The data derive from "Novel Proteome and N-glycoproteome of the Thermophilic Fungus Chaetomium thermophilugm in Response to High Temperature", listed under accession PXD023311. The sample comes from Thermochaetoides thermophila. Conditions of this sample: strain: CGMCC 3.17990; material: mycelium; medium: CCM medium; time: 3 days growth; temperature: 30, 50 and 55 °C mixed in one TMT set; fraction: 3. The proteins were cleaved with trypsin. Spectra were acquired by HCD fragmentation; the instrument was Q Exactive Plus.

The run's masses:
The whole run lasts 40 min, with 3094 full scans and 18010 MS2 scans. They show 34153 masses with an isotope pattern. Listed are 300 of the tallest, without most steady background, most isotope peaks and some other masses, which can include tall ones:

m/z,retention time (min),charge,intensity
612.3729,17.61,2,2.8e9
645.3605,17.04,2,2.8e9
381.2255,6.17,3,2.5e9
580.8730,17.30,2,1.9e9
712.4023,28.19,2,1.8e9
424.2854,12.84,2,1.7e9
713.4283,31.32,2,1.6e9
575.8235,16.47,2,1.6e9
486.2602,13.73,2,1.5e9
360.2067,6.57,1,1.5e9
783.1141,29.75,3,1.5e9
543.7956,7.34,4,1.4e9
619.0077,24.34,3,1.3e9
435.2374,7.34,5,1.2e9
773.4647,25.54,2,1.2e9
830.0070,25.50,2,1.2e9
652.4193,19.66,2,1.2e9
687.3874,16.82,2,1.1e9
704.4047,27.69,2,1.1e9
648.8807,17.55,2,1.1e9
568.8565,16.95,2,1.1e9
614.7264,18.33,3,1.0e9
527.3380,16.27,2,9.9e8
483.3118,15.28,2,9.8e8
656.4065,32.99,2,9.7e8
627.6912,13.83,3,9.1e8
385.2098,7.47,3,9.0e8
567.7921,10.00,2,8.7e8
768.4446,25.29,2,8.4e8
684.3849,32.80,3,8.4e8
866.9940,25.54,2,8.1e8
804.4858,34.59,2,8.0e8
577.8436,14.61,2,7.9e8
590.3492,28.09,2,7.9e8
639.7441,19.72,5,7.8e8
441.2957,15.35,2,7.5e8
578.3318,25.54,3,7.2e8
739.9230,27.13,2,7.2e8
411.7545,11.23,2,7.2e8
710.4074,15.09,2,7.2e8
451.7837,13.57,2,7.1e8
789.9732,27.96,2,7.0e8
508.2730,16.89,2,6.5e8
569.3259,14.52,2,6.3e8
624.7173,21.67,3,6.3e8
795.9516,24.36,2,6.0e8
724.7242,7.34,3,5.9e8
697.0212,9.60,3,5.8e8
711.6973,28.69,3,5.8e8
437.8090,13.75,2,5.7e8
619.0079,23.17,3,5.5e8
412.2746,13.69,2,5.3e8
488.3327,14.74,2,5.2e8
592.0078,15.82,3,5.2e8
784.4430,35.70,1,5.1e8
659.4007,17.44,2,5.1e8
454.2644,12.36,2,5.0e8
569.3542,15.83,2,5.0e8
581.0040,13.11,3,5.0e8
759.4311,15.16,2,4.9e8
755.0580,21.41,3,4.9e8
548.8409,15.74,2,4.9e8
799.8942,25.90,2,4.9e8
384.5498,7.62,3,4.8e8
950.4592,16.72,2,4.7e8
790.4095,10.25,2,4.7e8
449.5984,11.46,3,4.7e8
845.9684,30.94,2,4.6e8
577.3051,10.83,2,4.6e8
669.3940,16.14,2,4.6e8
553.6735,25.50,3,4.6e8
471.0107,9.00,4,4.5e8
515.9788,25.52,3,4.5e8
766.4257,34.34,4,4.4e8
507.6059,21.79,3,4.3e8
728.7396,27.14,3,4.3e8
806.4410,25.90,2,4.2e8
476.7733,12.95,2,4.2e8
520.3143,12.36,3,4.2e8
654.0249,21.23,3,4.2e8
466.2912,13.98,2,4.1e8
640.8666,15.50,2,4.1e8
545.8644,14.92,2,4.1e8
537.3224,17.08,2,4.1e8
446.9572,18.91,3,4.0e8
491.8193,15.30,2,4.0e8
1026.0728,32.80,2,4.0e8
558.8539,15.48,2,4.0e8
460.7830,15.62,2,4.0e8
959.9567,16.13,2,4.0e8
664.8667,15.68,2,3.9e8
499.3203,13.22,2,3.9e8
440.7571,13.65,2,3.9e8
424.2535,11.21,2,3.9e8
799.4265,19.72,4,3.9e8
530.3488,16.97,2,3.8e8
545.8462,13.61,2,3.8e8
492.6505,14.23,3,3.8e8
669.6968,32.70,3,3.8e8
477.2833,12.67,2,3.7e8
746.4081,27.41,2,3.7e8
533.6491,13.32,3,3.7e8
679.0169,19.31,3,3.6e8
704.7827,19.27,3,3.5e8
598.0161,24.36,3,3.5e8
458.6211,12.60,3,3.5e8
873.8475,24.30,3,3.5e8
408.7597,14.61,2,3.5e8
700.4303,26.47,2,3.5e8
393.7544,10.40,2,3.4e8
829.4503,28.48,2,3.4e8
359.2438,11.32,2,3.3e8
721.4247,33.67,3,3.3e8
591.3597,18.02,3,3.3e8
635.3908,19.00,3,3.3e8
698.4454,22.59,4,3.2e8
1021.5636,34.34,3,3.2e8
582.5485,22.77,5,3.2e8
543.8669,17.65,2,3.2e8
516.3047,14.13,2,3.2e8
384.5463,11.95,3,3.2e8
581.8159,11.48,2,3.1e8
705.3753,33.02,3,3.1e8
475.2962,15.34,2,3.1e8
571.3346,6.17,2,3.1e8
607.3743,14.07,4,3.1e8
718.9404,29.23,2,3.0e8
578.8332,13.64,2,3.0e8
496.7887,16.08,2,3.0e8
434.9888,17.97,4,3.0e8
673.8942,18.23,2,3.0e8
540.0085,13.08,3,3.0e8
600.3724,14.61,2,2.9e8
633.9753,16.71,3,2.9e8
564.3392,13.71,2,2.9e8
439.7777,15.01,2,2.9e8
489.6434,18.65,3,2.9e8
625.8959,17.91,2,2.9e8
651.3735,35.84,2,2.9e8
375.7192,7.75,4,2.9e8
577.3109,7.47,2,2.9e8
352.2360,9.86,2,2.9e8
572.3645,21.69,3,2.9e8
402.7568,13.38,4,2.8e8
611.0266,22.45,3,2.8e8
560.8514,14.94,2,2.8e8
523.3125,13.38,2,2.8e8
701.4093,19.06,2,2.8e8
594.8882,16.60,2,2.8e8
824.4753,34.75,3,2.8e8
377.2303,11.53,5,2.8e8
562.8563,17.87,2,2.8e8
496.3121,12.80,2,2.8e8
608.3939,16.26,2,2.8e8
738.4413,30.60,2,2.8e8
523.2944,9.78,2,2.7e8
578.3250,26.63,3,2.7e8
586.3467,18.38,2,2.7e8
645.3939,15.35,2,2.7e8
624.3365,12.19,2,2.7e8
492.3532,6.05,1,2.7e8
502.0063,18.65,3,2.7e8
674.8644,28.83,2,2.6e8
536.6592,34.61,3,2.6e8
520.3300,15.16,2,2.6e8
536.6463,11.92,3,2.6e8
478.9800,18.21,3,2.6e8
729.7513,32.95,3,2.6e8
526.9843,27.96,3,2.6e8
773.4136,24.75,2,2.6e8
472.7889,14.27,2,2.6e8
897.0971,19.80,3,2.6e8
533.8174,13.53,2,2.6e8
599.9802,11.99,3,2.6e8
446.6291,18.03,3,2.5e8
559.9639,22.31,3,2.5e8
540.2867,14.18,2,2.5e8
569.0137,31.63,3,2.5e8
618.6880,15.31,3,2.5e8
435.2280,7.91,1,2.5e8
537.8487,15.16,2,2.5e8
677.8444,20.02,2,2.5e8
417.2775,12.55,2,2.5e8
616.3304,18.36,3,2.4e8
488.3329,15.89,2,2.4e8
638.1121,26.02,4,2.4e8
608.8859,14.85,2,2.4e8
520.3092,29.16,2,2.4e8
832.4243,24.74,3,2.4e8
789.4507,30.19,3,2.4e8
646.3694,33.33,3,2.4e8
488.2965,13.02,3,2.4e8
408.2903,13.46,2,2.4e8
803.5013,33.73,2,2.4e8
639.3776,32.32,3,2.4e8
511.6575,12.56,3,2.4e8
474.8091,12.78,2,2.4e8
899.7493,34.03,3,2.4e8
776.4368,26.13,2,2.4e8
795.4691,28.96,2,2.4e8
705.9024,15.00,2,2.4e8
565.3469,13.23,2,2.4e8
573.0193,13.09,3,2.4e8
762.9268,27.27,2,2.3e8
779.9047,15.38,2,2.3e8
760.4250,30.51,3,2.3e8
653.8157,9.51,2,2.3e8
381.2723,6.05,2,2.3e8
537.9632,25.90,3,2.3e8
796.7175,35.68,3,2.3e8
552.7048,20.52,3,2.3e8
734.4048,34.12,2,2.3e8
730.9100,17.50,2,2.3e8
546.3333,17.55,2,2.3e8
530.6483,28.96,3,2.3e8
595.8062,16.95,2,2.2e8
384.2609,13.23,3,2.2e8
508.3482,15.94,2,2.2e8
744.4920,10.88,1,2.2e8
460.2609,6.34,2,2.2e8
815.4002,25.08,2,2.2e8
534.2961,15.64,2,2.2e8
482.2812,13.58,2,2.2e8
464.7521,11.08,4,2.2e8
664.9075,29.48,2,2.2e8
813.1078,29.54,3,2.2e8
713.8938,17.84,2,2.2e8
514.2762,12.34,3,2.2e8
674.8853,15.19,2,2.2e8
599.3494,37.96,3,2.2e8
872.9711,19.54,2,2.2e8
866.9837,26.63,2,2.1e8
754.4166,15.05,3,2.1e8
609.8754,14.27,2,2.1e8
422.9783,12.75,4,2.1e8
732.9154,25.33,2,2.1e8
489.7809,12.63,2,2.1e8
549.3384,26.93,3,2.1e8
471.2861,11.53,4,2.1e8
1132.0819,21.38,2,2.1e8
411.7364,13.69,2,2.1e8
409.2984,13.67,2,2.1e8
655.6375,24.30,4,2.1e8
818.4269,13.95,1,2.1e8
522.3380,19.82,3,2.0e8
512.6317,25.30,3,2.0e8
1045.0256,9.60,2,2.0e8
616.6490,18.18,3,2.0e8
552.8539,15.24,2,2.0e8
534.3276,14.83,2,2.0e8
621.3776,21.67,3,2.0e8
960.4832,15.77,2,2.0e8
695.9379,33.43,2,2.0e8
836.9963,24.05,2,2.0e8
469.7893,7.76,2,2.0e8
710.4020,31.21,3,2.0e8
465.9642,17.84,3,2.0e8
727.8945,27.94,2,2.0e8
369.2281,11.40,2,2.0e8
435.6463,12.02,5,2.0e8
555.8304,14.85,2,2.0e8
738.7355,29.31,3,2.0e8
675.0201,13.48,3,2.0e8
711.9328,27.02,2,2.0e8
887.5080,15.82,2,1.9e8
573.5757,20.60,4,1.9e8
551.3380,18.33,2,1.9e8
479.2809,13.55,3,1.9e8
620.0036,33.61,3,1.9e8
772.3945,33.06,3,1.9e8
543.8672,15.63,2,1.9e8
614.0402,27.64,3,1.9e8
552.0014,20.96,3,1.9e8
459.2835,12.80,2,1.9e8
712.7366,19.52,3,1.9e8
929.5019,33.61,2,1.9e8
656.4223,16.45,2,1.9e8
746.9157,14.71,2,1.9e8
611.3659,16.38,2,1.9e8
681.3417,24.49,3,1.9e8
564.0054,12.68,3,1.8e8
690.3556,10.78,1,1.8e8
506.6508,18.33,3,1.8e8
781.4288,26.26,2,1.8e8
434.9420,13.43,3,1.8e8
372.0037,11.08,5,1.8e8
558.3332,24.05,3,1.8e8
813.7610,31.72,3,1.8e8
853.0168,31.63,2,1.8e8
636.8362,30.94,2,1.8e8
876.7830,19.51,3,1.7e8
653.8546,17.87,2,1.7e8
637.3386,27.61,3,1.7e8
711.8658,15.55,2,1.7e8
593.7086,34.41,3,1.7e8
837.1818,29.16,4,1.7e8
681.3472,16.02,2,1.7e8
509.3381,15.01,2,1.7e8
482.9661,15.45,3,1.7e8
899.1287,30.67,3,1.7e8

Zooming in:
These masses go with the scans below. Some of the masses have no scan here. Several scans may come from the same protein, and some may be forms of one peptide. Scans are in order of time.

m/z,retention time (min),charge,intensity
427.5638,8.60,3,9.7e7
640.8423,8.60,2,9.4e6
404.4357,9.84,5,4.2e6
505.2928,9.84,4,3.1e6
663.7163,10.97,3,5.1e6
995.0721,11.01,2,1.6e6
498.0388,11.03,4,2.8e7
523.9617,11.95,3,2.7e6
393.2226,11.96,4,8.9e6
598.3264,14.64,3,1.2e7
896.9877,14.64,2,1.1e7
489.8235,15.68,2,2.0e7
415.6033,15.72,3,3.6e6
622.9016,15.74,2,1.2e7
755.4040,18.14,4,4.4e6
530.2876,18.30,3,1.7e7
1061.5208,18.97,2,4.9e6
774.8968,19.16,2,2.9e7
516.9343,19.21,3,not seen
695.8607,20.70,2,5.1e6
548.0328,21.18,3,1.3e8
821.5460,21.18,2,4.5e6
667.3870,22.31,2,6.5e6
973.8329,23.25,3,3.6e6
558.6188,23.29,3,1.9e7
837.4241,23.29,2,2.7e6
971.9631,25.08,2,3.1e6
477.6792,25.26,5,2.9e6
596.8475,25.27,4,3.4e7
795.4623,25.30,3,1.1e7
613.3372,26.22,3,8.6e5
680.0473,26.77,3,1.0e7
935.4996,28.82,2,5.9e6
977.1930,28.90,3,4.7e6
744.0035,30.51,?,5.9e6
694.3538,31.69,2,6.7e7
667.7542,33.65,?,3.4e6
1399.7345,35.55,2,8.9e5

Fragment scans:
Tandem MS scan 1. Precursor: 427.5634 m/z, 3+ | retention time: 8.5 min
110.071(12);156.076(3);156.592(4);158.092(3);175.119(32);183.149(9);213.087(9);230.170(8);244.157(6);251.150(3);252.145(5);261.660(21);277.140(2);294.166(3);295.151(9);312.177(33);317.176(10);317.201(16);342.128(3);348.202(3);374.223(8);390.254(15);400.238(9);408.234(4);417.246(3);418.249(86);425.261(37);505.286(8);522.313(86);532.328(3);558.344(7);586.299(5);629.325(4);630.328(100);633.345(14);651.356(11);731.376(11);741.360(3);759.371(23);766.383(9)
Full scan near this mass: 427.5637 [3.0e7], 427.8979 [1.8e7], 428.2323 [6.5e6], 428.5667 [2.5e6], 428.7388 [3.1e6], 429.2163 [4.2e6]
Assigned peaks:
y1	175.119
y2	312.177
y2(2+)	156.592
y3	425.261
y4	522.313
y4(2+)	261.660
y5	651.356
y6	766.383
b1	317.201
b2	418.249
b4	630.328
b5	759.371
y1-NH3	158.092
y2-H2O	294.166
y2-NH3	295.151
y3-NH3	408.234
y4-NH3	505.286
y5-H2O	633.345
y5-H2O(2+)	317.176
b2-H2O	400.238
b5-H2O	741.360
a2	390.254
a5	731.376
int. PD	213.087
int. LH	251.150
int. PDE	342.128
int. PLH	348.202
immonium H	110.071
tag ion	230.170
Peptide candidates:
  [TMT6plex]-STPDEPLHR (confidence 0.99)
From: Phenol 2-monooxygenase-like protein (CTHT_0053520, G0SDZ2, Chaetomium thermophilum)

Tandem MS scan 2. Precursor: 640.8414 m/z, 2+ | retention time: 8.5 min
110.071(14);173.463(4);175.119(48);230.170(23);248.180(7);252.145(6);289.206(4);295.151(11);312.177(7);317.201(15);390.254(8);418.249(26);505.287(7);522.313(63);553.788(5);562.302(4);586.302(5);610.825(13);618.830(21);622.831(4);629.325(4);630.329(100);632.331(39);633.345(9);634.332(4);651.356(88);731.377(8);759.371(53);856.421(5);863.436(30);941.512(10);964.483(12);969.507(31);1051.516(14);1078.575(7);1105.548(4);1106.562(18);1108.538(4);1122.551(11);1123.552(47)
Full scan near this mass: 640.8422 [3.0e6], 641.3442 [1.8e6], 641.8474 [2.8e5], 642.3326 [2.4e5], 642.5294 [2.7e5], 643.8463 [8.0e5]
The same neutral mass as scan 1, in a different charge state and at about the same time. Shared peaks include that scan's b1, b2, b4, b5, y1, y2, y4 and y5.
Assigned peaks:
y1	175.119
y2	312.177
y4	522.313
y5	651.356
y7	863.436
y8	964.483
b1	317.201
b2	418.249
b4	630.329
b5	759.371
b6	856.421
b7	969.507
b8	1106.562
b8(2+)	553.788
y2-NH3	295.151
y4-NH3	505.287
y5-H2O	633.345
y5-NH3	634.332
a1	289.206
a2	390.254
a5	731.377
a7	941.512
a8	1078.575
precursor-NH3(2+)	632.331
immonium H	110.071
tag ion	230.170
Peptide candidates:
  [TMT6plex]-STPDEPLHR (confidence 0.99)
From: Phenol 2-monooxygenase-like protein (CTHT_0053520, G0SDZ2, Chaetomium thermophilum)

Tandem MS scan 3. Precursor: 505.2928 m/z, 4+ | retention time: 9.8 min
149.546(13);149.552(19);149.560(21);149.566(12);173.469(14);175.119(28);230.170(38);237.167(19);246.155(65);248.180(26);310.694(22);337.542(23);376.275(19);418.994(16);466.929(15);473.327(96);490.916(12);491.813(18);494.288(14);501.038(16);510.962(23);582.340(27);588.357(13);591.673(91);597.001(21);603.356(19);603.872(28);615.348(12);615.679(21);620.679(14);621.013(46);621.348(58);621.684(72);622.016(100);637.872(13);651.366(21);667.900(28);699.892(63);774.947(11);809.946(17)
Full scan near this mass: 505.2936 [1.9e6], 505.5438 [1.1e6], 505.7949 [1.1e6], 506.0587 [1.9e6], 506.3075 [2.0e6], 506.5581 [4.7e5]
Assigned peaks:
y1	175.119
y2	246.155
y9(2+)	651.366
y10(2+)	699.892
y10(3+)	466.929
b3(2+)	310.694
b9(3+)	510.962
b11(3+)	591.673
b12(3+)	615.348
b3-NH3	603.356
precursor-NH3(4+)	501.038
int. TK[TMT6plex]E	588.357
tag ion	230.170
b12(3+) M+1	615.679
Peptide candidates:
  [TMT6plex]-PHRPPTK[TMT6plex]EELEAR (confidence 0.90)
From: DNA-directed RNA polymerases I and III subunit RPAC1 (CTHT_0057070, G0SCF9, Chaetomium thermophilum)

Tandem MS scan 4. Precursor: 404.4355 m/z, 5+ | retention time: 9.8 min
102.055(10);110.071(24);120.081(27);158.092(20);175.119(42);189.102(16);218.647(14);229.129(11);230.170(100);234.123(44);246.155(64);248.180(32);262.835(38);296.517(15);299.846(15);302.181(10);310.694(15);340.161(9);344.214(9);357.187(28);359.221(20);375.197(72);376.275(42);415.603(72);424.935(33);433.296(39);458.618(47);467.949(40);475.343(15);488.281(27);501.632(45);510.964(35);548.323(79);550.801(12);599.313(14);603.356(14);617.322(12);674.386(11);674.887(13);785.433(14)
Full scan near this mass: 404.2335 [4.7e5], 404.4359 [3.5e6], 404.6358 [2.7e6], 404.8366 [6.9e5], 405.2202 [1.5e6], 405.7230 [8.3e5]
The same neutral mass as scan 3, in a different charge state and at about the same time. Recurring here: scan 3's b3(2+), b9(3+), y1 and y2.
Assigned peaks:
y1	175.119
y2	246.155
y3	375.197
y4	488.281
y5	617.322
b3(2+)	310.694
b4(2+)	359.221
b7(3+)	424.935
b8(3+)	467.949
b9(3+)	510.964
y1-NH3	158.092
y2-NH3	229.129
y3-H2O	357.187
y5-H2O	599.313
b3-NH3	603.356
b3-NH3(2+)	302.181
immonium E	102.055
immonium H	110.071
tag ion	230.170
Peptide candidates:
  [TMT6plex]-PHRPPTK[TMT6plex]EELEAR (confidence 0.99)
From: DNA-directed RNA polymerases I and III subunit RPAC1 (CTHT_0057070, G0SCF9, Chaetomium thermophilum)

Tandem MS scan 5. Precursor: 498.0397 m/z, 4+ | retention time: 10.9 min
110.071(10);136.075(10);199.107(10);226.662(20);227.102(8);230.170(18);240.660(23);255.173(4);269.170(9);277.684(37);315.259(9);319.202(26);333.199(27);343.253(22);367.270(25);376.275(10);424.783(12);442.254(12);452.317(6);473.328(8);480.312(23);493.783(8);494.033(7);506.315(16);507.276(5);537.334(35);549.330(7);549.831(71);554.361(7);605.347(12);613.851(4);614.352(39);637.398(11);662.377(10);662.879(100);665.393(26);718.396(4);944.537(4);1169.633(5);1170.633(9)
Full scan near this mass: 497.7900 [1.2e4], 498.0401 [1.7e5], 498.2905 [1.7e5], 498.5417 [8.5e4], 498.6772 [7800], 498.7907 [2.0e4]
Assigned peaks:
y1	376.275
y2(2+)	367.270
y3(2+)	424.783
y4(2+)	506.315
y5(2+)	549.831
y6(2+)	614.352
y7(2+)	662.879
y7(3+)	442.254
b1	343.253
b2	480.312
b2(2+)	240.660
b3	537.334
b3(2+)	269.170
b4	665.393
b4(2+)	333.199
y6-H2O(2+)	605.347
y8-NH3(2+)	718.396
a1	315.259
a2	452.317
a4	637.398
precursor-NH3(4+)	493.783
int. PE-CO	199.107
int. PE	227.102
immonium H	110.071
immonium Y	136.075
tag ion	230.170
precursor-NH3(4+) M+1	494.033
Peptide candidates:
  [TMT6plex]-LHGQPESYDK[TMT6plex]K[TMT6plex] (confidence 0.99)
From: calcium/calmodulin-dependent protein kinase (CTHT_0057770, G0SCM6, Chaetomium thermophilum)

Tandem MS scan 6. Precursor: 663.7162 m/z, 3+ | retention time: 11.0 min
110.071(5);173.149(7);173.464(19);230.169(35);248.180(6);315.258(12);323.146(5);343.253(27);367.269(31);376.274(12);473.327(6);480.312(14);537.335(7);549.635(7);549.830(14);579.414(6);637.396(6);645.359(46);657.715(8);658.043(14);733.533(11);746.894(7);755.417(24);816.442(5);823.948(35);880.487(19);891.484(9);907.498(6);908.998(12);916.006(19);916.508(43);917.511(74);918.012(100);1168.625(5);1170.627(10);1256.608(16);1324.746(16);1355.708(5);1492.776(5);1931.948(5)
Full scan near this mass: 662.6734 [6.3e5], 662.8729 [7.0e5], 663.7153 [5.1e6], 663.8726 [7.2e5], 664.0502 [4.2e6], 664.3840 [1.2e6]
Same neutral mass as scan 5, in a different charge state and at about the same time. The peaks in common include scan 5's b1, b2, b3, y1, y2(2+) and y5(2+).
Assigned peaks:
y1	376.274
y2	733.533
y2(2+)	367.269
y5(2+)	549.830
y7	1324.746
y9(2+)	755.417
y10(2+)	823.948
y10(3+)	549.635
b1	343.253
b2	480.312
b3	537.335
b6	891.484
b9	1256.608
a1	315.258
precursor-H2O(3+)	657.715
precursor-NH3(3+)	658.043
int. HGQ	323.146
immonium H	110.071
tag ion	230.169
Peptide candidates:
  [TMT6plex]-LHGQPESYDK[TMT6plex]K[TMT6plex] (confidence 0.99)
From: calcium/calmodulin-dependent protein kinase (CTHT_0057770, G0SCM6, Chaetomium thermophilum)

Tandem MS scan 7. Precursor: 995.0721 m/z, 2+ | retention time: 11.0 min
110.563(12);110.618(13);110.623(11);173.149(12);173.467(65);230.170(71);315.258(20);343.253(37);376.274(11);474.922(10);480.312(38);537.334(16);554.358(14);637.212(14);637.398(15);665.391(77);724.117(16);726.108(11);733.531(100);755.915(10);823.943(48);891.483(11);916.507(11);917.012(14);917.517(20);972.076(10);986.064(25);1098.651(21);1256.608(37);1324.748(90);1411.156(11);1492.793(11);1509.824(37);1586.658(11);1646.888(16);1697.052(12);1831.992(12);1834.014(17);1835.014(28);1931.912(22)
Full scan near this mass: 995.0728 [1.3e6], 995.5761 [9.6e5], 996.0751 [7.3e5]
The same neutral mass as scan 5, in a different charge state and at about the same time. Shared peaks include scan 5's b1, b2, b3, b4 and y1.
Assigned peaks:
y1	376.274
y2	733.531
y5	1098.651
y7	1324.748
y9	1509.824
y10	1646.888
y10(2+)	823.943
b1	343.253
b2	480.312
b3	537.334
b4	665.391
b6	891.483
b9	1256.608
y9-NH3	1492.793
a1	315.258
a4	637.398
precursor-H2O(2+)	986.064
tag ion	230.170
Peptide candidates:
  [TMT6plex]-LHGQPESYDK[TMT6plex]K[TMT6plex] (confidence 0.99)
From: calcium/calmodulin-dependent protein kinase (CTHT_0057770, G0SCM6, Chaetomium thermophilum)

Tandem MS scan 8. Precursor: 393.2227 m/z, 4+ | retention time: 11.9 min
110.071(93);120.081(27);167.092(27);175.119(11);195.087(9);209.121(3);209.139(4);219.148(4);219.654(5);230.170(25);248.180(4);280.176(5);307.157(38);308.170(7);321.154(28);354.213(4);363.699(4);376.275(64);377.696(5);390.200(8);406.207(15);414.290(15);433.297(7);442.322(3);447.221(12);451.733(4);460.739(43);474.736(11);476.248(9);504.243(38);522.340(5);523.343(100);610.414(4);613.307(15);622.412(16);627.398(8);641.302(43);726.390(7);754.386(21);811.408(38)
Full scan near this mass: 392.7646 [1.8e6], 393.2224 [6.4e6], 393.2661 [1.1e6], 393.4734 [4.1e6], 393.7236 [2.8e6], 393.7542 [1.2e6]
Assigned peaks:
y1	376.275
y2	523.343
y3	622.412
b1	390.200
b2	447.221
b3	504.243
b4	641.302
b4(2+)	321.154
b5	754.386
b5(2+)	377.696
b6	811.408
b6(2+)	406.207
b7(2+)	474.736
a3	476.248
a4	613.307
a5	726.390
int. GH-CO	167.092
int. GH	195.087
int. GHL	308.170
immonium H	110.071
immonium F	120.081
tag ion	230.170
Peptide candidates:
  [TMT6plex]-C[Carbamidomethyl]GGHLGHVFK[TMT6plex] (confidence 0.99)
From: Peptide-methionine (R)-S-oxide reductase (CTHT_0044150, G0S911, Chaetomium thermophilum)

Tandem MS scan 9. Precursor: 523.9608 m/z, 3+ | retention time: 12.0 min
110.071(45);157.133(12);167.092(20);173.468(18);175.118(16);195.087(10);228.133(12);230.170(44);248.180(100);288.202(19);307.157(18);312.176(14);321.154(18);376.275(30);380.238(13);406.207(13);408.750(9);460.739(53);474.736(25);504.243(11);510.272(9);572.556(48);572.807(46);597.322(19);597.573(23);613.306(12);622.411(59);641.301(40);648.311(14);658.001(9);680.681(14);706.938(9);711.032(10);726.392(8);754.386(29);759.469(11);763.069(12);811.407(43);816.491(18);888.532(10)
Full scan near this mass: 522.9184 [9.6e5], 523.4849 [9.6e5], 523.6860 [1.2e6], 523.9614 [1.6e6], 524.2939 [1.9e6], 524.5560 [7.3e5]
Same neutral mass as scan 8, at another charge and at about the same time. Shared peaks include that scan's b4, b4(2+), b5, b6, b6(2+), b7(2+), y1 and y3.
Assigned peaks:
y1	376.275
y3	622.411
y4	759.469
y4(2+)	380.238
y5	816.491
y5(2+)	408.750
b3	504.243
b4	641.301
b4(2+)	321.154
b5	754.386
b6	811.407
b6(2+)	406.207
b7(2+)	474.736
a4	613.306
a5	726.392
immonium H	110.071
tag ion	230.170
Peptide candidates:
  [TMT6plex]-C[Carbamidomethyl]GGHLGHVFK[TMT6plex] (confidence 0.99)
From: Peptide-methionine (R)-S-oxide reductase (CTHT_0044150, G0S911, Chaetomium thermophilum)

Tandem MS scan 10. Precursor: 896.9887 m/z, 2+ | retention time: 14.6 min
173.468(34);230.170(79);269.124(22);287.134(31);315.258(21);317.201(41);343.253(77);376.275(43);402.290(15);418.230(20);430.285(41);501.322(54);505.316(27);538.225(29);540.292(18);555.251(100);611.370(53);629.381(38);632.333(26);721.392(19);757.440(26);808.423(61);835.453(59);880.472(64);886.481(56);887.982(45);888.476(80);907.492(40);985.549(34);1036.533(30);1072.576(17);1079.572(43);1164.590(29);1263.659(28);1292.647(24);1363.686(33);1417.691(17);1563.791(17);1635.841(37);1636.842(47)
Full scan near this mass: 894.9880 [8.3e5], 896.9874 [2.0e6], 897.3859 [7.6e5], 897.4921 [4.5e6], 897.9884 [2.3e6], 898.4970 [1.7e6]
Assigned peaks:
y1	376.275
y2	505.316
y4	721.392
y5	808.423
y6	907.492
y7	1036.533
y8	1164.590
y9	1292.647
y10	1363.686
b1	317.201
b2	430.285
b3	501.322
b4	629.381
b5	757.440
b6	886.481
b7	985.549
b8	1072.576
b11	1417.691
b4-H2O	611.370
a2	402.290
precursor-H2O(2+)	887.982
precursor-NH3(2+)	888.476
tag ion	230.170
Peptide candidates:
  [TMT6plex]-SLAQQEVSSEEK[TMT6plex] (confidence 0.99)
From: Uncharacterized protein (CTHT_0020530, G0S3C6, Chaetomium thermophilum)

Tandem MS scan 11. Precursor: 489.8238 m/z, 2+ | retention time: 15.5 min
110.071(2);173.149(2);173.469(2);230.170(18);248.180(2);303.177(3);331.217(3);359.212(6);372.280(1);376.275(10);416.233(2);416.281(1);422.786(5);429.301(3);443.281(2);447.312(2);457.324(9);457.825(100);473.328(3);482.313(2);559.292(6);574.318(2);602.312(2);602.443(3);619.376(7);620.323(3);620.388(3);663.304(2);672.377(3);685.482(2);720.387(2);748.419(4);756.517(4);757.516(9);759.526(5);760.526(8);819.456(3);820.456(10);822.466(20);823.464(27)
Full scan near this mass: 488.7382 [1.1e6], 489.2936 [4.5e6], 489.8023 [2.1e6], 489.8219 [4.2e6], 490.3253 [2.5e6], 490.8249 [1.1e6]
Assigned peaks: none made
Peptide candidates: unknown

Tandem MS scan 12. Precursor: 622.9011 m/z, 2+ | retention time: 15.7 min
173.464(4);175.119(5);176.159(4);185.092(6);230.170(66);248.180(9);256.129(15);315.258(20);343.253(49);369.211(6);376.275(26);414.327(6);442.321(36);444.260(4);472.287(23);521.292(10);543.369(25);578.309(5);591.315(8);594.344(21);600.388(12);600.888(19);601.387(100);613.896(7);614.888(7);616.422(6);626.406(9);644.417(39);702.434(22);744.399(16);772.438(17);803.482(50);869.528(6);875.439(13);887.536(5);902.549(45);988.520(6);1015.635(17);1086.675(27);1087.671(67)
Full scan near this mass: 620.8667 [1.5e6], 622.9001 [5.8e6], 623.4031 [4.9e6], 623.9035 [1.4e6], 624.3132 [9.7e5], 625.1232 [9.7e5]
Assigned peaks:
y1	376.275
y3	601.387
y4	702.434
y5	803.482
y6	902.549
b1	343.253
b2	442.321
b3	543.369
b4	644.417
b6	869.528
b4-H2O	626.406
a1	315.258
a2	414.327
a4	616.422
precursor-H2O(2+)	613.896
tag ion	230.170
Peptide candidates:
  [TMT6plex]-LVTTPQK[TMT6plex] (confidence 0.98)
From: Nucleoporin NUP145 (NUP145, G0SAK3, Chaetomium thermophilum)

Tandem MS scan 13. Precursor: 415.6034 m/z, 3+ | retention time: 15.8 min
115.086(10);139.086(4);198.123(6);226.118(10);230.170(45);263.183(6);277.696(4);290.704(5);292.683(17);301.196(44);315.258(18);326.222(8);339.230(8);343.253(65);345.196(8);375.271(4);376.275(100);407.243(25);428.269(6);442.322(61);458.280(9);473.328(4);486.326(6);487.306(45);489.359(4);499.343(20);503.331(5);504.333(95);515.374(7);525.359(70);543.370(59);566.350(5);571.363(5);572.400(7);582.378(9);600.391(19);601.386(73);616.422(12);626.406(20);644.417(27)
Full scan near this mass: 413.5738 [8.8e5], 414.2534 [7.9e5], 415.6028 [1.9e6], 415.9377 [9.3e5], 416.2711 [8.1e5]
Same neutral mass as scan 12, at another charge and at about the same time. The peaks in common include scan 12's b1, b2, b3, b4, y1 and y3.
Assigned peaks:
y1	376.275
y2	504.333
y3	601.386
y3(2+)	301.196
b1	343.253
b2	442.322
b3	543.370
b4	644.417
y2-H2O	486.326
y2-NH3	487.306
y3-NH3(2+)	292.683
b3-H2O	525.359
b4-H2O	626.406
a1	315.258
a3	515.374
a4	616.422
int. PQ-CO	198.123
int. PQ	226.118
tag ion	230.170
Peptide candidates:
  [TMT6plex]-LVTTPQK[TMT6plex] (confidence 0.99)
From: Nucleoporin NUP145 (NUP145, G0SAK3, Chaetomium thermophilum)

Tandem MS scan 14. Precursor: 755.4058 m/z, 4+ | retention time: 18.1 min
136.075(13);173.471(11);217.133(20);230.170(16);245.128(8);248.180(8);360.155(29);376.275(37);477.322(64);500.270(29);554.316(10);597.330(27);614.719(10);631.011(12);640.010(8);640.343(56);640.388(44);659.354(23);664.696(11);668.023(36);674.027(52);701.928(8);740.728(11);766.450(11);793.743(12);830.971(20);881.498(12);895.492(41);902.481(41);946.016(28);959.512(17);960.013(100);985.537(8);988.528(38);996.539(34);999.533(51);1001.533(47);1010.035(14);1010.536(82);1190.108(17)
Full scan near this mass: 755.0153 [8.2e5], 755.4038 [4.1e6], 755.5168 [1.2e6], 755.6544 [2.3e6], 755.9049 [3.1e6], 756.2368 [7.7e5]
Assigned peaks:
y1	376.275
y2	477.322
y3	640.388
y5	902.481
y6	999.533
y6(2+)	500.270
b6(2+)	701.928
b7(2+)	766.450
b8(2+)	830.971
b8(3+)	554.316
b9(2+)	895.492
b9(3+)	597.330
b10(2+)	960.013
b10(3+)	640.343
b11(2+)	1010.536
b11(3+)	674.027
b14(2+)	1190.108
b14(3+)	793.743
b11-H2O(2+)	1001.533
int. PF-CO	217.133
int. PF	245.128
int. PFD	360.155
immonium Y	136.075
tag ion	230.170
Peptide candidates:
  [TMT6plex]-AK[TMT6plex]K[TMT6plex]EEEEEEETPFDYTK[TMT6plex] (confidence 0.99)
From: Exosome complex exonuclease rrp6-like protein (CTHT_0016380, G0S289, Chaetomium thermophilum)

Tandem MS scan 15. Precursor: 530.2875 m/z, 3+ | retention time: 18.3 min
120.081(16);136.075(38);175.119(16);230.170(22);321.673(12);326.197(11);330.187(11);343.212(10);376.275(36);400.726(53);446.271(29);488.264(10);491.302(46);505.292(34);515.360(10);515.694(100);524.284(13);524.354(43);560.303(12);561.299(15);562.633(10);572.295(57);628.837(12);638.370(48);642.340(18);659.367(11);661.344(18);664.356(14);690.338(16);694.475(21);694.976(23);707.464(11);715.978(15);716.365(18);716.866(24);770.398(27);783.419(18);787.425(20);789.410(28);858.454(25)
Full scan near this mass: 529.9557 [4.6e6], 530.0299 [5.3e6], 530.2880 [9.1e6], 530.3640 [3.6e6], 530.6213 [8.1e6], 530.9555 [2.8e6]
Assigned peaks:
y1	175.119
y4	446.271
y5	561.299
y6	690.338
y7	789.410
b4(2+)	343.212
b5(2+)	400.726
b8(2+)	572.295
b9(2+)	628.837
b10(2+)	664.356
b5-NH3	783.419
precursor-H2O(3+)	524.284
tag ion	230.170
Peptide candidates:
  [TMT6plex]-ALRDDVEDIASR (confidence 0.99)
From: Uncharacterized protein (CTHT_0020530, G0S3C6, Chaetomium thermophilum)

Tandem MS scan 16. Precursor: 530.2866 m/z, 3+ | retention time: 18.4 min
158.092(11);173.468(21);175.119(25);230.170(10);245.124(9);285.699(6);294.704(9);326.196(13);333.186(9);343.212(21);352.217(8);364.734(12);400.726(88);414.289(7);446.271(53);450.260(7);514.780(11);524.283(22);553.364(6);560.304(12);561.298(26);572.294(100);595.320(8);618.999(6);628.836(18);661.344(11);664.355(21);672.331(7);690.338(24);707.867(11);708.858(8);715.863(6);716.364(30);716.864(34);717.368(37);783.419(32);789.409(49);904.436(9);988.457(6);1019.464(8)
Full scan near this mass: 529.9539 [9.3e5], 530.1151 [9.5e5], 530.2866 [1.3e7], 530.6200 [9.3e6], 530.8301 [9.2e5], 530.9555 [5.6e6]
The same precursor as scan 15 and at about the same time. Shared peaks include that scan's b8(2+), b9(2+), b10(2+), y1, y4, y5, y6 and y7.
Assigned peaks:
y1	175.119
y3	333.186
y4	446.271
y5	561.298
y6	690.338
y7	789.409
y8	904.436
y9	1019.464
b2	414.289
b3(2+)	285.699
b4(2+)	343.212
b5(2+)	400.726
b6(2+)	450.260
b7(2+)	514.780
b8(2+)	572.294
b9(2+)	628.836
b10(2+)	664.355
b11(2+)	707.867
y1-NH3	158.092
y2-NH3	245.124
y6-H2O	672.331
b3-NH3	553.364
b5-NH3	783.419
precursor-H2O(3+)	524.283
tag ion	230.170
Peptide candidates:
  [TMT6plex]-ALRDDVEDIASR (confidence 0.99)
From: Uncharacterized protein (CTHT_0020530, G0S3C6, Chaetomium thermophilum)

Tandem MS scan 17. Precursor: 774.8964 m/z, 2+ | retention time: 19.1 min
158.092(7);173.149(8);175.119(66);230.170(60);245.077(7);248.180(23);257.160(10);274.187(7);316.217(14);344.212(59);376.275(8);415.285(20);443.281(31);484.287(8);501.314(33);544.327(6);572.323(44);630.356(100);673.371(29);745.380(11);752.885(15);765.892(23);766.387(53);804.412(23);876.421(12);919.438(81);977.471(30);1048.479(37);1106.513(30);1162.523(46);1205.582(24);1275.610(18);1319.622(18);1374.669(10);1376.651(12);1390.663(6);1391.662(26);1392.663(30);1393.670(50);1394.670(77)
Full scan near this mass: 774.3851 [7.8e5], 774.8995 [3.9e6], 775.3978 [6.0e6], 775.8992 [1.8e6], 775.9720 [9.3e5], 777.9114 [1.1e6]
Assigned peaks:
y1	175.119
y2	274.187
y4	501.314
y5	630.356
y6	745.380
y7	876.421
y8	977.471
y9	1106.513
y10	1205.582
b1	344.212
b2	443.281
b3	572.323
b4	673.371
b5	804.412
b6	919.438
b7	1048.479
b8	1162.523
b9	1275.610
b10	1374.669
y1-NH3	158.092
y2-NH3	257.160
y4-NH3	484.287
a1	316.217
a2	415.285
a3	544.327
precursor-H2O(2+)	765.892
precursor-NH3(2+)	766.387
int. DE	245.077
tag ion	230.170
Peptide candidates:
  [TMT6plex]-NVETMDENLVR (confidence 0.99)
From: 6-phosphogluconate dehydrogenase NADP-binding domain-containing protein (CTHT_0032980, G0S5H5, Chaetomium thermophilum)

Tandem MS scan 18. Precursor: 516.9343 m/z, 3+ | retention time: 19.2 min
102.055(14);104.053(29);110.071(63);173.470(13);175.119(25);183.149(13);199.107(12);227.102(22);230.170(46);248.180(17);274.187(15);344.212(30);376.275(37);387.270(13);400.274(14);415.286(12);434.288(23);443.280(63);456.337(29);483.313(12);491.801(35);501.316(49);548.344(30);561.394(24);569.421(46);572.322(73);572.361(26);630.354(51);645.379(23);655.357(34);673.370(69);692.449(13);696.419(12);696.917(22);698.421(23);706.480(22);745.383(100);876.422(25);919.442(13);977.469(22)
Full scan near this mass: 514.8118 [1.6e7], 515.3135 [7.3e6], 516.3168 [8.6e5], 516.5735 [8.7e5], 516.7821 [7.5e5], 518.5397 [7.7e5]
The same neutral mass as scan 17, at another charge and at about the same time. Recurring here: that scan's b6, y1, y2, y4, y5, y6, y7 and y8.
Assigned peaks:
y1	175.119
y2	274.187
y3	387.270
y4	501.316
y5	630.354
y6	745.383
y7	876.422
y8	977.469
b1	344.212
b2	443.280
b3	572.322
b4	673.370
b6	919.442
b4-H2O	655.357
a2	415.286
a4	645.379
immonium E	102.055
immonium M	104.053
tag ion	230.170
Peptide candidates:
  [TMT6plex]-NVETMDENLVR (confidence 0.99)
From: 6-phosphogluconate dehydrogenase NADP-binding domain-containing protein (CTHT_0032980, G0S5H5, Chaetomium thermophilum)

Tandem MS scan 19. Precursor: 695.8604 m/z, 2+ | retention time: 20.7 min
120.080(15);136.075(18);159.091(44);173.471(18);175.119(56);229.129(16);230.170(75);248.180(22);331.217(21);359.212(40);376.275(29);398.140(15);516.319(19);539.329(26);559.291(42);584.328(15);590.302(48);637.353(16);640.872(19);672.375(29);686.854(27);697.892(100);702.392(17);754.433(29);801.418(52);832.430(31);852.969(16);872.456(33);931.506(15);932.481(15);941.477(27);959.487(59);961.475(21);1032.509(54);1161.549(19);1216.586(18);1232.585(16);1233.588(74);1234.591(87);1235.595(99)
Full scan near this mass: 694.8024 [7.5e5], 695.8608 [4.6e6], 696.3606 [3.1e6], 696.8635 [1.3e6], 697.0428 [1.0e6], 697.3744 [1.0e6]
Assigned peaks:
y1	175.119
y5	590.302
y7	832.430
y8	961.475
y9	1032.509
b1	359.212
b3	559.291
b4	672.375
b5	801.418
b6	872.456
b7	959.487
y2-NH3	229.129
b7-H2O	941.477
a1	331.217
precursor-H2O(2+)	686.854
immonium W	159.091
tag ion	230.170
Peptide candidates:
  [TMT6plex]-EAEIEASWAR (confidence 0.99)
From: Uncharacterized protein (CTHT_0020530, G0S3C6, Chaetomium thermophilum)

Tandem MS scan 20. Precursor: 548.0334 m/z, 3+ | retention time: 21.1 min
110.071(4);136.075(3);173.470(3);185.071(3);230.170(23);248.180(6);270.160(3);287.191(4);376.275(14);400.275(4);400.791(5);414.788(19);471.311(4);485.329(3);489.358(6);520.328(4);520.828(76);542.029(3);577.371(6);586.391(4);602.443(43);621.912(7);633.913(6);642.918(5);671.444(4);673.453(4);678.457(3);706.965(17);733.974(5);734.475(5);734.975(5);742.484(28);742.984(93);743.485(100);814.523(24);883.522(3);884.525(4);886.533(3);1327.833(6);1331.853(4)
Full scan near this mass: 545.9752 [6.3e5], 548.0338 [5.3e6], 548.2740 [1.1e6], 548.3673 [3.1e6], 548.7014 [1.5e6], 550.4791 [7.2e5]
Assigned peaks:
y1	376.275
y2	489.358
y3	602.443
y5	814.523
y6(2+)	586.391
y7(2+)	621.912
y8(2+)	678.457
b1	287.191
b2	400.275
b3	471.311
b4(2+)	414.788
b6(2+)	520.828
b7(2+)	577.371
b8(2+)	633.913
precursor-H2O(3+)	542.029
tag ion	230.170
Peptide candidates:
  [TMT6plex]-GLAK[TMT6plex]PDLLK[TMT6plex] (confidence 0.99)
From: Phenol 2-monooxygenase-like protein (CTHT_0053520, G0SDZ2, Chaetomium thermophilum)

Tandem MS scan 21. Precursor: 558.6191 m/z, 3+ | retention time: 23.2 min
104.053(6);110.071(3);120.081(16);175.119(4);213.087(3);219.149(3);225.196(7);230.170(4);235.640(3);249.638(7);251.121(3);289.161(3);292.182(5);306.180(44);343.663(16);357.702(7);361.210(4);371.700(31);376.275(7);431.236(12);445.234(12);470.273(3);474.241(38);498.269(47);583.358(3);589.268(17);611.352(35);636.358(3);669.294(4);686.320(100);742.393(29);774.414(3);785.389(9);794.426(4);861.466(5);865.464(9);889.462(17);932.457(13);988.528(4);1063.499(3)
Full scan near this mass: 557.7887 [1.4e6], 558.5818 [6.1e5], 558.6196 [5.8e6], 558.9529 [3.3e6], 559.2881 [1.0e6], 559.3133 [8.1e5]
Assigned peaks:
y1	175.119
y3	289.161
y5	474.241
y6	589.268
y7	686.320
y7(2+)	343.663
y8	785.389
y9	932.457
y10	1063.499
b1	361.210
b2	498.269
b2(2+)	249.638
b3	611.352
b3(2+)	306.180
b4	742.393
b4(2+)	371.700
b5	889.462
b5(2+)	445.234
b6	988.528
y7-NH3	669.294
a2	470.273
a3	583.358
a5	861.466
int. PD	213.087
immonium M	104.053
immonium H	110.071
immonium F	120.081
tag ion	230.170
Peptide candidates:
  [TMT6plex]-MHLMFVPDGQGGR (confidence 0.99)
From: H/ACA ribonucleoprotein complex subunit NOP10 (CTHT_0027550, G0S761, Chaetomium thermophilum)

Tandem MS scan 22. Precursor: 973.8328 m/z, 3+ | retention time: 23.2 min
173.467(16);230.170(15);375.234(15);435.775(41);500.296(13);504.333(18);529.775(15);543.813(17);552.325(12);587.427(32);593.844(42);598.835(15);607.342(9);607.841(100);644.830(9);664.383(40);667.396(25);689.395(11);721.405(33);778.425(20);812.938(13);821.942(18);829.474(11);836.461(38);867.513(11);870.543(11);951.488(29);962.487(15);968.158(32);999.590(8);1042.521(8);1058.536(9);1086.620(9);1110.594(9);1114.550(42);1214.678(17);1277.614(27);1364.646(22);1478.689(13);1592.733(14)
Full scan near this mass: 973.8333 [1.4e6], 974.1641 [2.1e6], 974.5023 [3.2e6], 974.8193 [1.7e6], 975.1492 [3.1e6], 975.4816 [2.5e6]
Assigned peaks:
y3	375.234
y6	689.395
y7	836.461
y8	951.488
y9	1114.550
y10	1277.614
y11	1364.646
y12	1478.689
y13	1592.733
b1	587.427
b4	870.543
b4(2+)	435.775
b5	999.590
b5(2+)	500.296
b6	1086.620
b6(2+)	543.813
b7	1214.678
b7(2+)	607.841
b8(2+)	664.383
b9(2+)	721.405
b10(2+)	778.425
b11(2+)	821.942
b14(2+)	1042.521
b7-H2O(2+)	598.835
b11-H2O(2+)	812.938
precursor-NH3(3+)	968.158
tag ion	230.170
Peptide candidates:
  [TMT6plex]-K[TMT6plex]PADESQINNSYYDFNTVSLR (confidence 0.99)
From: DNA-directed RNA polymerases I and III subunit RPAC1 (CTHT_0057070, G0SCF9, Chaetomium thermophilum)

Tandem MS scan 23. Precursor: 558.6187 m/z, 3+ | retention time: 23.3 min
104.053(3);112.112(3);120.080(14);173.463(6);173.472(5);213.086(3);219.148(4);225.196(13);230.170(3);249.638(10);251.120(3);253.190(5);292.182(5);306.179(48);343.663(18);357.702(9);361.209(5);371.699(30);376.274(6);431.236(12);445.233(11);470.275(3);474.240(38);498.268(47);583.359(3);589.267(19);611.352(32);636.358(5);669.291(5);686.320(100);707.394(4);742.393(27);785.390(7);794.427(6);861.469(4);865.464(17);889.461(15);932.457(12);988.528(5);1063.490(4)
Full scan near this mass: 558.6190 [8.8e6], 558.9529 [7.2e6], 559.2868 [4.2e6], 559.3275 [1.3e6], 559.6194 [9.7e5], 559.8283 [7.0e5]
The same precursor as scan 21 and at about the same time. Shared peaks include scan 21's b6, y5, y6, y7, y7(2+), y8, y9 and y10.
Assigned peaks:
y5	474.240
y6	589.267
y7	686.320
y7(2+)	343.663
y8	785.390
y9	932.457
y10	1063.490
b1	361.209
b2	498.268
b2(2+)	249.638
b3	611.352
b3(2+)	306.179
b4	742.393
b4(2+)	371.699
b5	889.461
b5(2+)	445.233
b6	988.528
y7-NH3	669.291
a2	470.275
a3	583.359
a5	861.469
int. PD	213.086
immonium M	104.053
immonium F	120.080
tag ion	230.170
Peptide candidates:
  [TMT6plex]-MHLMFVPDGQGGR (confidence 0.99)
From: H/ACA ribonucleoprotein complex subunit NOP10 (CTHT_0027550, G0S761, Chaetomium thermophilum)

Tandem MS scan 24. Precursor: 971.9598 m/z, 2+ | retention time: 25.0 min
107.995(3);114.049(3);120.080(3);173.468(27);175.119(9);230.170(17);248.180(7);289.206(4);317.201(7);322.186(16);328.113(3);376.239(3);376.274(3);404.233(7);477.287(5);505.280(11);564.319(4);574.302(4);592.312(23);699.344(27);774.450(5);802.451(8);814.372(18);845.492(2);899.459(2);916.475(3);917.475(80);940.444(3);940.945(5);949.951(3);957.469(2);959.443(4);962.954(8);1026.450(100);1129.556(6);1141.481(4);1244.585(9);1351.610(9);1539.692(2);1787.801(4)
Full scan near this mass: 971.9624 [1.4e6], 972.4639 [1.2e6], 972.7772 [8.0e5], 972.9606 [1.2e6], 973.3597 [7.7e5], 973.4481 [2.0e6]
Assigned peaks:
y1	175.119
y2	322.186
y5	699.344
y6	814.372
y8	1026.450
y9	1141.481
y11	1351.610
y13	1539.692
b1	317.201
b2	404.233
b3	505.280
b4	592.312
b6	802.451
b7	917.475
b9	1129.556
b10	1244.585
b4-H2O	574.302
b7-H2O	899.459
a1	289.206
a2	376.239
a3	477.287
a4	564.319
a6	774.450
precursor-H2O(2+)	962.954
int. DPD	328.113
immonium F	120.080
tag ion	230.170
Peptide candidates:
  [TMT6plex]-SSTSPIDPDDTFEFR (confidence 0.99)
From: Nucleoporin NUP145 (NUP145, G0SAK3, Chaetomium thermophilum)

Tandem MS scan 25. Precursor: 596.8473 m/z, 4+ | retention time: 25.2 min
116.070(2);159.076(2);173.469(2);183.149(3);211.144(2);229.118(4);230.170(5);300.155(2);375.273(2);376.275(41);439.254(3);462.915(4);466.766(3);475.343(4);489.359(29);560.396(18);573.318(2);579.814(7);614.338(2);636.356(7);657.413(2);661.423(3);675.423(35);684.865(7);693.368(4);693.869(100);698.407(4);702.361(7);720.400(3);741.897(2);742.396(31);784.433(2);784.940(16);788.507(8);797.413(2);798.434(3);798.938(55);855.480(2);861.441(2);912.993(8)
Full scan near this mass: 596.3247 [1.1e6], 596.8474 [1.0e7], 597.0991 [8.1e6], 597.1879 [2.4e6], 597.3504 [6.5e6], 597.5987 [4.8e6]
Assigned peaks:
y1	376.275
y2	489.359
y3	560.396
y4	675.423
y5	788.507
b6(2+)	466.766
b8(2+)	579.814
b9(2+)	636.356
b10(2+)	693.869
b10(3+)	462.915
b11(2+)	742.396
b12(2+)	798.938
b13(2+)	855.480
b14(2+)	912.993
y4-H2O	657.413
b10-H2O(2+)	684.865
int. PL-CO	183.149
int. PL	211.144
int. LD	229.118
int. IDA	300.155
int. LDPL	439.254
tag ion	230.170
Peptide candidates:
  [TMT6plex]-SHRPPQPELDPLIDALK[TMT6plex] (confidence 0.99)
From: Fatty acid hydroxylase domain-containing protein (CTHT_0019590, G0S343, Chaetomium thermophilum)

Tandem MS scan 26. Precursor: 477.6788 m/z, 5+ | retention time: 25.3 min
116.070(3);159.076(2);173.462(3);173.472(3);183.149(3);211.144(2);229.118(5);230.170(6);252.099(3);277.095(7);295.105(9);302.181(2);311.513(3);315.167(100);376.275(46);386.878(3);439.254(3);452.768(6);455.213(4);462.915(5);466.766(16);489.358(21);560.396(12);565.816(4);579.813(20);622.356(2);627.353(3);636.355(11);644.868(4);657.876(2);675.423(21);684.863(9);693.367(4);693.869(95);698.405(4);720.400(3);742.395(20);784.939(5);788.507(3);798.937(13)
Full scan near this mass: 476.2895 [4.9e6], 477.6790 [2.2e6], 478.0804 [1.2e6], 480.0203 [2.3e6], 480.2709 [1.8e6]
The same neutral mass as scan 25, in a different charge state and at about the same time. Shared peaks include that scan's b10(3+), b11(2+), b12(2+), y1, y2, y3, y4 and y5.
Assigned peaks:
y1	376.275
y2	489.358
y3	560.396
y4	675.423
y5	788.507
b6(2+)	466.766
b6(3+)	311.513
b8(2+)	579.813
b8(3+)	386.878
b9(2+)	636.355
b10(2+)	693.869
b10(3+)	462.915
b11(2+)	742.395
b12(2+)	798.937
b9-H2O(2+)	627.353
b10-H2O(2+)	684.863
int. PL-CO	183.149
int. PL	211.144
int. LD	229.118
int. LDPL	439.254
int. PELD	455.213
tag ion	230.170
Peptide candidates:
  [TMT6plex]-SHRPPQPELDPLIDALK[TMT6plex] (confidence 0.99)
From: Fatty acid hydroxylase domain-containing protein (CTHT_0019590, G0S343, Chaetomium thermophilum)

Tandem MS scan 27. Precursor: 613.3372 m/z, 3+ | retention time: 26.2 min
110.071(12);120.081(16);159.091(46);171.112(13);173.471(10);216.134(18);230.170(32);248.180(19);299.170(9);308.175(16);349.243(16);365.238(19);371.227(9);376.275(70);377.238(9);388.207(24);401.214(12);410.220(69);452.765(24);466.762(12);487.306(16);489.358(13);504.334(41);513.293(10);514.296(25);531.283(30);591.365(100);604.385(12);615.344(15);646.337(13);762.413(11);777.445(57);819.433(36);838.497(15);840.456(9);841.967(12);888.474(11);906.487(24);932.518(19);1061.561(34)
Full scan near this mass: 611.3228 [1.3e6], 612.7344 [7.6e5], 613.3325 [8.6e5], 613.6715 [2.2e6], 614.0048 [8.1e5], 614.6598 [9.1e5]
Assigned peaks:
y1	376.275
y2	504.334
y3	591.365
y4	777.445
y5	906.487
b1	377.238
b2	514.296
b3	615.344
b3(2+)	308.175
b4	762.413
b5	819.433
b5(2+)	410.220
b6	932.518
b6(2+)	466.762
b7	1061.561
b7(2+)	531.283
y2-NH3	487.306
y5-H2O	888.474
b3-H2O(2+)	299.170
b5-H2O(2+)	401.214
a1	349.243
int. GL	171.112
immonium H	110.071
immonium F	120.081
immonium W	159.091
tag ion	230.170
Peptide candidates:
  [TMT6plex]-FHTFGLEWSQK[TMT6plex] (confidence 0.99)
From: Hydrolase-like protein (CTHT_0010860, G0S0Q4, Chaetomium thermophilum)

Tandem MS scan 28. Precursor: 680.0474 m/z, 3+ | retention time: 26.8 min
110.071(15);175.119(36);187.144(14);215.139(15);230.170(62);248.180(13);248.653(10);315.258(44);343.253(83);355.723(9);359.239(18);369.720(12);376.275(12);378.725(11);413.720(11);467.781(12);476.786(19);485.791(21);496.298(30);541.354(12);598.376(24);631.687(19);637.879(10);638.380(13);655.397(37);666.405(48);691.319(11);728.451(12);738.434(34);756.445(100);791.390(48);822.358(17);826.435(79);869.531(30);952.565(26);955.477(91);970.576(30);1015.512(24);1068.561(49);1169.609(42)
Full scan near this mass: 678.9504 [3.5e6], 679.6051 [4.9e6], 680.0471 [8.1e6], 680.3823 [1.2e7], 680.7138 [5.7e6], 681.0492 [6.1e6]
Assigned peaks:
y1	175.119
y3	359.239
y4	496.298
y4(2+)	248.653
y6	666.405
y7	826.435
y7(2+)	413.720
y8	955.477
y9	1068.561
y10	1169.609
b1	343.253
b3	541.354
b4	598.376
b5	655.397
b6	756.445
b7	869.531
b8	970.576
b6-H2O	738.434
b8-H2O	952.565
a1	315.258
a6	728.451
int. TL-CO	187.144
int. TL	215.139
immonium H	110.071
tag ion	230.170
Peptide candidates:
  [TMT6plex]-IPTGGTLTLEC[Carbamidomethyl]GLHALR (confidence 0.99)
From: Uncharacterized protein (CTHT_0039060, G0S3V9, Chaetomium thermophilum)

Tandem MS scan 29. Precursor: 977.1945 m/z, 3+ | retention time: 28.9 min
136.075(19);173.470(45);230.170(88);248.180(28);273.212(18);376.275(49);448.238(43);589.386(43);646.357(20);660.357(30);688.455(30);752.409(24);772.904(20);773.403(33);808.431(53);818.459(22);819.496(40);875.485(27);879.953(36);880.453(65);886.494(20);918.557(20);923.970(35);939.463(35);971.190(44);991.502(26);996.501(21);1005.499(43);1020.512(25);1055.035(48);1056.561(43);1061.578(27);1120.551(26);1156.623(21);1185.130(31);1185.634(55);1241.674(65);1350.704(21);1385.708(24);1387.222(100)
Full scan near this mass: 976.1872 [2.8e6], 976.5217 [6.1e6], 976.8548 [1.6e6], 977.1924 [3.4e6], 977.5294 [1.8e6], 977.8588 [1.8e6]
Assigned peaks:
y8	808.431
y10	1020.512
y17(2+)	886.494
y21(2+)	1056.561
y23(2+)	1156.623
y24(2+)	1185.130
y25(2+)	1241.674
b1	448.238
b5	818.459
b6	875.485
b18(2+)	1061.578
precursor-H2O(3+)	971.190
immonium Y	136.075
tag ion	230.170
y24(2+) M+1	1185.634
Peptide candidates:
  [TMT6plex]-W[Dioxidation]LGSLGPGEVAIVNVRPDGYVGSIGR (confidence 0.40)
From: Phenol 2-monooxygenase-like protein (CTHT_0053520, G0SDZ2, Chaetomium thermophilum), if the peptide is right

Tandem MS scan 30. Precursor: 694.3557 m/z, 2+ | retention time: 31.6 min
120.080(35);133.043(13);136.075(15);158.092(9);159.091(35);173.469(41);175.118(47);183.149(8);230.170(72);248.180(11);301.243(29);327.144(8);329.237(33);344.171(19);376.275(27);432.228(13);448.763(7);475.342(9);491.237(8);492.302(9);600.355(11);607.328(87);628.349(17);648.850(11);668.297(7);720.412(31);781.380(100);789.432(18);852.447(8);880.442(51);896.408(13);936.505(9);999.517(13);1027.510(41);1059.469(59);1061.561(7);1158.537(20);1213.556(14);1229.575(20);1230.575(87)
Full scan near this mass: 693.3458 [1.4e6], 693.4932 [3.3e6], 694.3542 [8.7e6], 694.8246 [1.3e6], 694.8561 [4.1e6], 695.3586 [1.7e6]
Assigned peaks:
y1	175.118
y4	668.297
y5	781.380
y6	896.408
y7	1059.469
b1	329.237
b2	492.302
b3	607.328
b4	720.412
b5	880.442
b6	1027.510
y1-NH3	158.092
y2-NH3	344.171
y3-NH3	491.237
a1	301.243
a5	852.447
a6	999.517
immonium F	120.080
immonium C(cam)	133.043
immonium Y	136.075
immonium W	159.091
tag ion	230.170
Peptide candidates:
  [TMT6plex]-VYDIC[Carbamidomethyl]FWR (confidence 0.99)
From: Phenol 2-monooxygenase-like protein (CTHT_0053520, G0SDZ2, Chaetomium thermophilum)

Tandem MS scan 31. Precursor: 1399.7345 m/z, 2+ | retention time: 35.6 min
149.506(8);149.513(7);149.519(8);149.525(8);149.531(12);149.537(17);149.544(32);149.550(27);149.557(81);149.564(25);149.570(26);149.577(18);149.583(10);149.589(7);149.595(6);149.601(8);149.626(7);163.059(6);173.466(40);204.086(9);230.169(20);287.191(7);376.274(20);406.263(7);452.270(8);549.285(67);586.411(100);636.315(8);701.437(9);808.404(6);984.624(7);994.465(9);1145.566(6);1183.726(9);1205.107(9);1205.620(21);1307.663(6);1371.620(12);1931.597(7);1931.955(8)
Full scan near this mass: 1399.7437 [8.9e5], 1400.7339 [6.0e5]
Assigned peaks: none made
Peptide candidates: not identified

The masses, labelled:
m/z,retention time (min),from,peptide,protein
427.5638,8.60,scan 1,[TMT6plex]-STPDEPLHR,Phenol 2-monooxygenase-like protein (G0SDZ2)
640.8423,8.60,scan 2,[TMT6plex]-STPDEPLHR,Phenol 2-monooxygenase-like protein (G0SDZ2)
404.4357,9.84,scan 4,[TMT6plex]-PHRPPTK[TMT6plex]EELEAR,DNA-directed RNA polymerases I and III subunit RPAC1 (G0SCF9)
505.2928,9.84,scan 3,[TMT6plex]-PHRPPTK[TMT6plex]EELEAR,DNA-directed RNA polymerases I and III subunit RPAC1 (G0SCF9)
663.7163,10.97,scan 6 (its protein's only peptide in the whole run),[TMT6plex]-LHGQPESYDK[TMT6plex]K[TMT6plex],calcium/calmodulin-dependent protein kinase (G0SCM6) (rests on one peptide)
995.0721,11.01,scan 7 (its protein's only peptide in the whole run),[TMT6plex]-LHGQPESYDK[TMT6plex]K[TMT6plex],calcium/calmodulin-dependent protein kinase (G0SCM6) (rests on one peptide)
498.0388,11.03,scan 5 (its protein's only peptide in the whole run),[TMT6plex]-LHGQPESYDK[TMT6plex]K[TMT6plex],calcium/calmodulin-dependent protein kinase (G0SCM6) (rests on one peptide)
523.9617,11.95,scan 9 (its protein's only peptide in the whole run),[TMT6plex]-C[Carbamidomethyl]GGHLGHVFK[TMT6plex],Peptide-methionine (R)-S-oxide reductase (G0S911) (rests on one peptide)
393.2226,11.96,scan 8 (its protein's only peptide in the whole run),[TMT6plex]-C[Carbamidomethyl]GGHLGHVFK[TMT6plex],Peptide-methionine (R)-S-oxide reductase (G0S911) (rests on one peptide)
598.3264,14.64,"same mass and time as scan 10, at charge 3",[TMT6plex]-SLAQQEVSSEEK[TMT6plex],Uncharacterized protein (G0S3C6)
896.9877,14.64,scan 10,[TMT6plex]-SLAQQEVSSEEK[TMT6plex],Uncharacterized protein (G0S3C6)
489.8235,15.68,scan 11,unassigned,-
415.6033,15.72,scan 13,[TMT6plex]-LVTTPQK[TMT6plex],NUP145
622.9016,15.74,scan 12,[TMT6plex]-LVTTPQK[TMT6plex],NUP145
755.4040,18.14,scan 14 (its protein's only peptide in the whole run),[TMT6plex]-AK[TMT6plex]K[TMT6plex]EEEEEEETPFDYTK[TMT6plex],Exosome complex exonuclease rrp6-like protein (G0S289) (rests on one peptide)
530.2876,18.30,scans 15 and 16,[TMT6plex]-ALRDDVEDIASR,Uncharacterized protein (G0S3C6)
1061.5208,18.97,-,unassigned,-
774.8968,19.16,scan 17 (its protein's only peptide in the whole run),[TMT6plex]-NVETMDENLVR,6-phosphogluconate dehydrogenase NADP-binding domain-containing protein (G0S5H5) (rests on one peptide)
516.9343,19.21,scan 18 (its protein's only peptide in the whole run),[TMT6plex]-NVETMDENLVR,6-phosphogluconate dehydrogenase NADP-binding domain-containing protein (G0S5H5) (rests on one peptide)
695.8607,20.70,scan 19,[TMT6plex]-EAEIEASWAR,Uncharacterized protein (G0S3C6)
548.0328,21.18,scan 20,[TMT6plex]-GLAK[TMT6plex]PDLLK[TMT6plex],Phenol 2-monooxygenase-like protein (G0SDZ2)
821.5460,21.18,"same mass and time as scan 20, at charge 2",[TMT6plex]-GLAK[TMT6plex]PDLLK[TMT6plex],Phenol 2-monooxygenase-like protein (G0SDZ2)
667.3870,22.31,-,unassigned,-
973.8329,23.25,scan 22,[TMT6plex]-K[TMT6plex]PADESQINNSYYDFNTVSLR,DNA-directed RNA polymerases I and III subunit RPAC1 (G0SCF9)
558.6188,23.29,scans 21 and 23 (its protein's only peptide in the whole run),[TMT6plex]-MHLMFVPDGQGGR,H/ACA ribonucleoprotein complex subunit NOP10 (G0S761) (rests on one peptide)
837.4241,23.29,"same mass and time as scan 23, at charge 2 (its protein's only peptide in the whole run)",[TMT6plex]-MHLMFVPDGQGGR,H/ACA ribonucleoprotein complex subunit NOP10 (G0S761) (rests on one peptide)
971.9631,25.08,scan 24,[TMT6plex]-SSTSPIDPDDTFEFR,NUP145
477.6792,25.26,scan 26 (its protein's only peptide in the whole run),[TMT6plex]-SHRPPQPELDPLIDALK[TMT6plex],Fatty acid hydroxylase domain-containing protein (G0S343) (rests on one peptide)
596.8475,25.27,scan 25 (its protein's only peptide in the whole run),[TMT6plex]-SHRPPQPELDPLIDALK[TMT6plex],Fatty acid hydroxylase domain-containing protein (G0S343) (rests on one peptide)
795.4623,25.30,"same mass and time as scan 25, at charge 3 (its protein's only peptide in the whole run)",[TMT6plex]-SHRPPQPELDPLIDALK[TMT6plex],Fatty acid hydroxylase domain-containing protein (G0S343) (rests on one peptide)
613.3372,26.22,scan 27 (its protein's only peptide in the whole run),[TMT6plex]-FHTFGLEWSQK[TMT6plex],Hydrolase-like protein (G0S0Q4) (rests on one peptide)
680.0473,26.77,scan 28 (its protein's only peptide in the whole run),[TMT6plex]-IPTGGTLTLEC[Carbamidomethyl]GLHALR,Uncharacterized protein (G0S3V9) (rests on one peptide)
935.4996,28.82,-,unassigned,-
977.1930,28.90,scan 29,[TMT6plex]-W[Dioxidation]LGSLGPGEVAIVNVRPDGYVGSIGR (only a guess),"Phenol 2-monooxygenase-like protein (G0SDZ2), if the peptide is right"
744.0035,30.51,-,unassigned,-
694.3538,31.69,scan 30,[TMT6plex]-VYDIC[Carbamidomethyl]FWR,Phenol 2-monooxygenase-like protein (G0SDZ2)
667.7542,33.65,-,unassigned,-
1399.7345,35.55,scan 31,unassigned,-

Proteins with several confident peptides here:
- Scans 1, 2, 20 and 30: 3 peptides of Phenol 2-monooxygenase-like protein (CTHT_0053520, G0SDZ2, Chaetomium thermophilum). These scans cover residues 138-154 and 401-409 of its 683 residues. Scan 29 may belong here too.
- Scans 3, 4 and 22: 2 peptides of DNA-directed RNA polymerases I and III subunit RPAC1 (CTHT_0057070, G0SCF9, Chaetomium thermophilum). These scans cover residues 2-14 and 134-154 of its 374 residues.
- Scans 10, 15, 16 and 19: 3 peptides of Uncharacterized protein (CTHT_0020530, G0S3C6, Chaetomium thermophilum). These scans cover residues 328-337, 341-352 and 954-965 of its 1033 residues.
- Scans 12, 13 and 24: 2 peptides of Nucleoporin NUP145 (NUP145, G0SAK3, Chaetomium thermophilum). These scans cover residues 644-650 and 1032-1046 of its 1793 residues.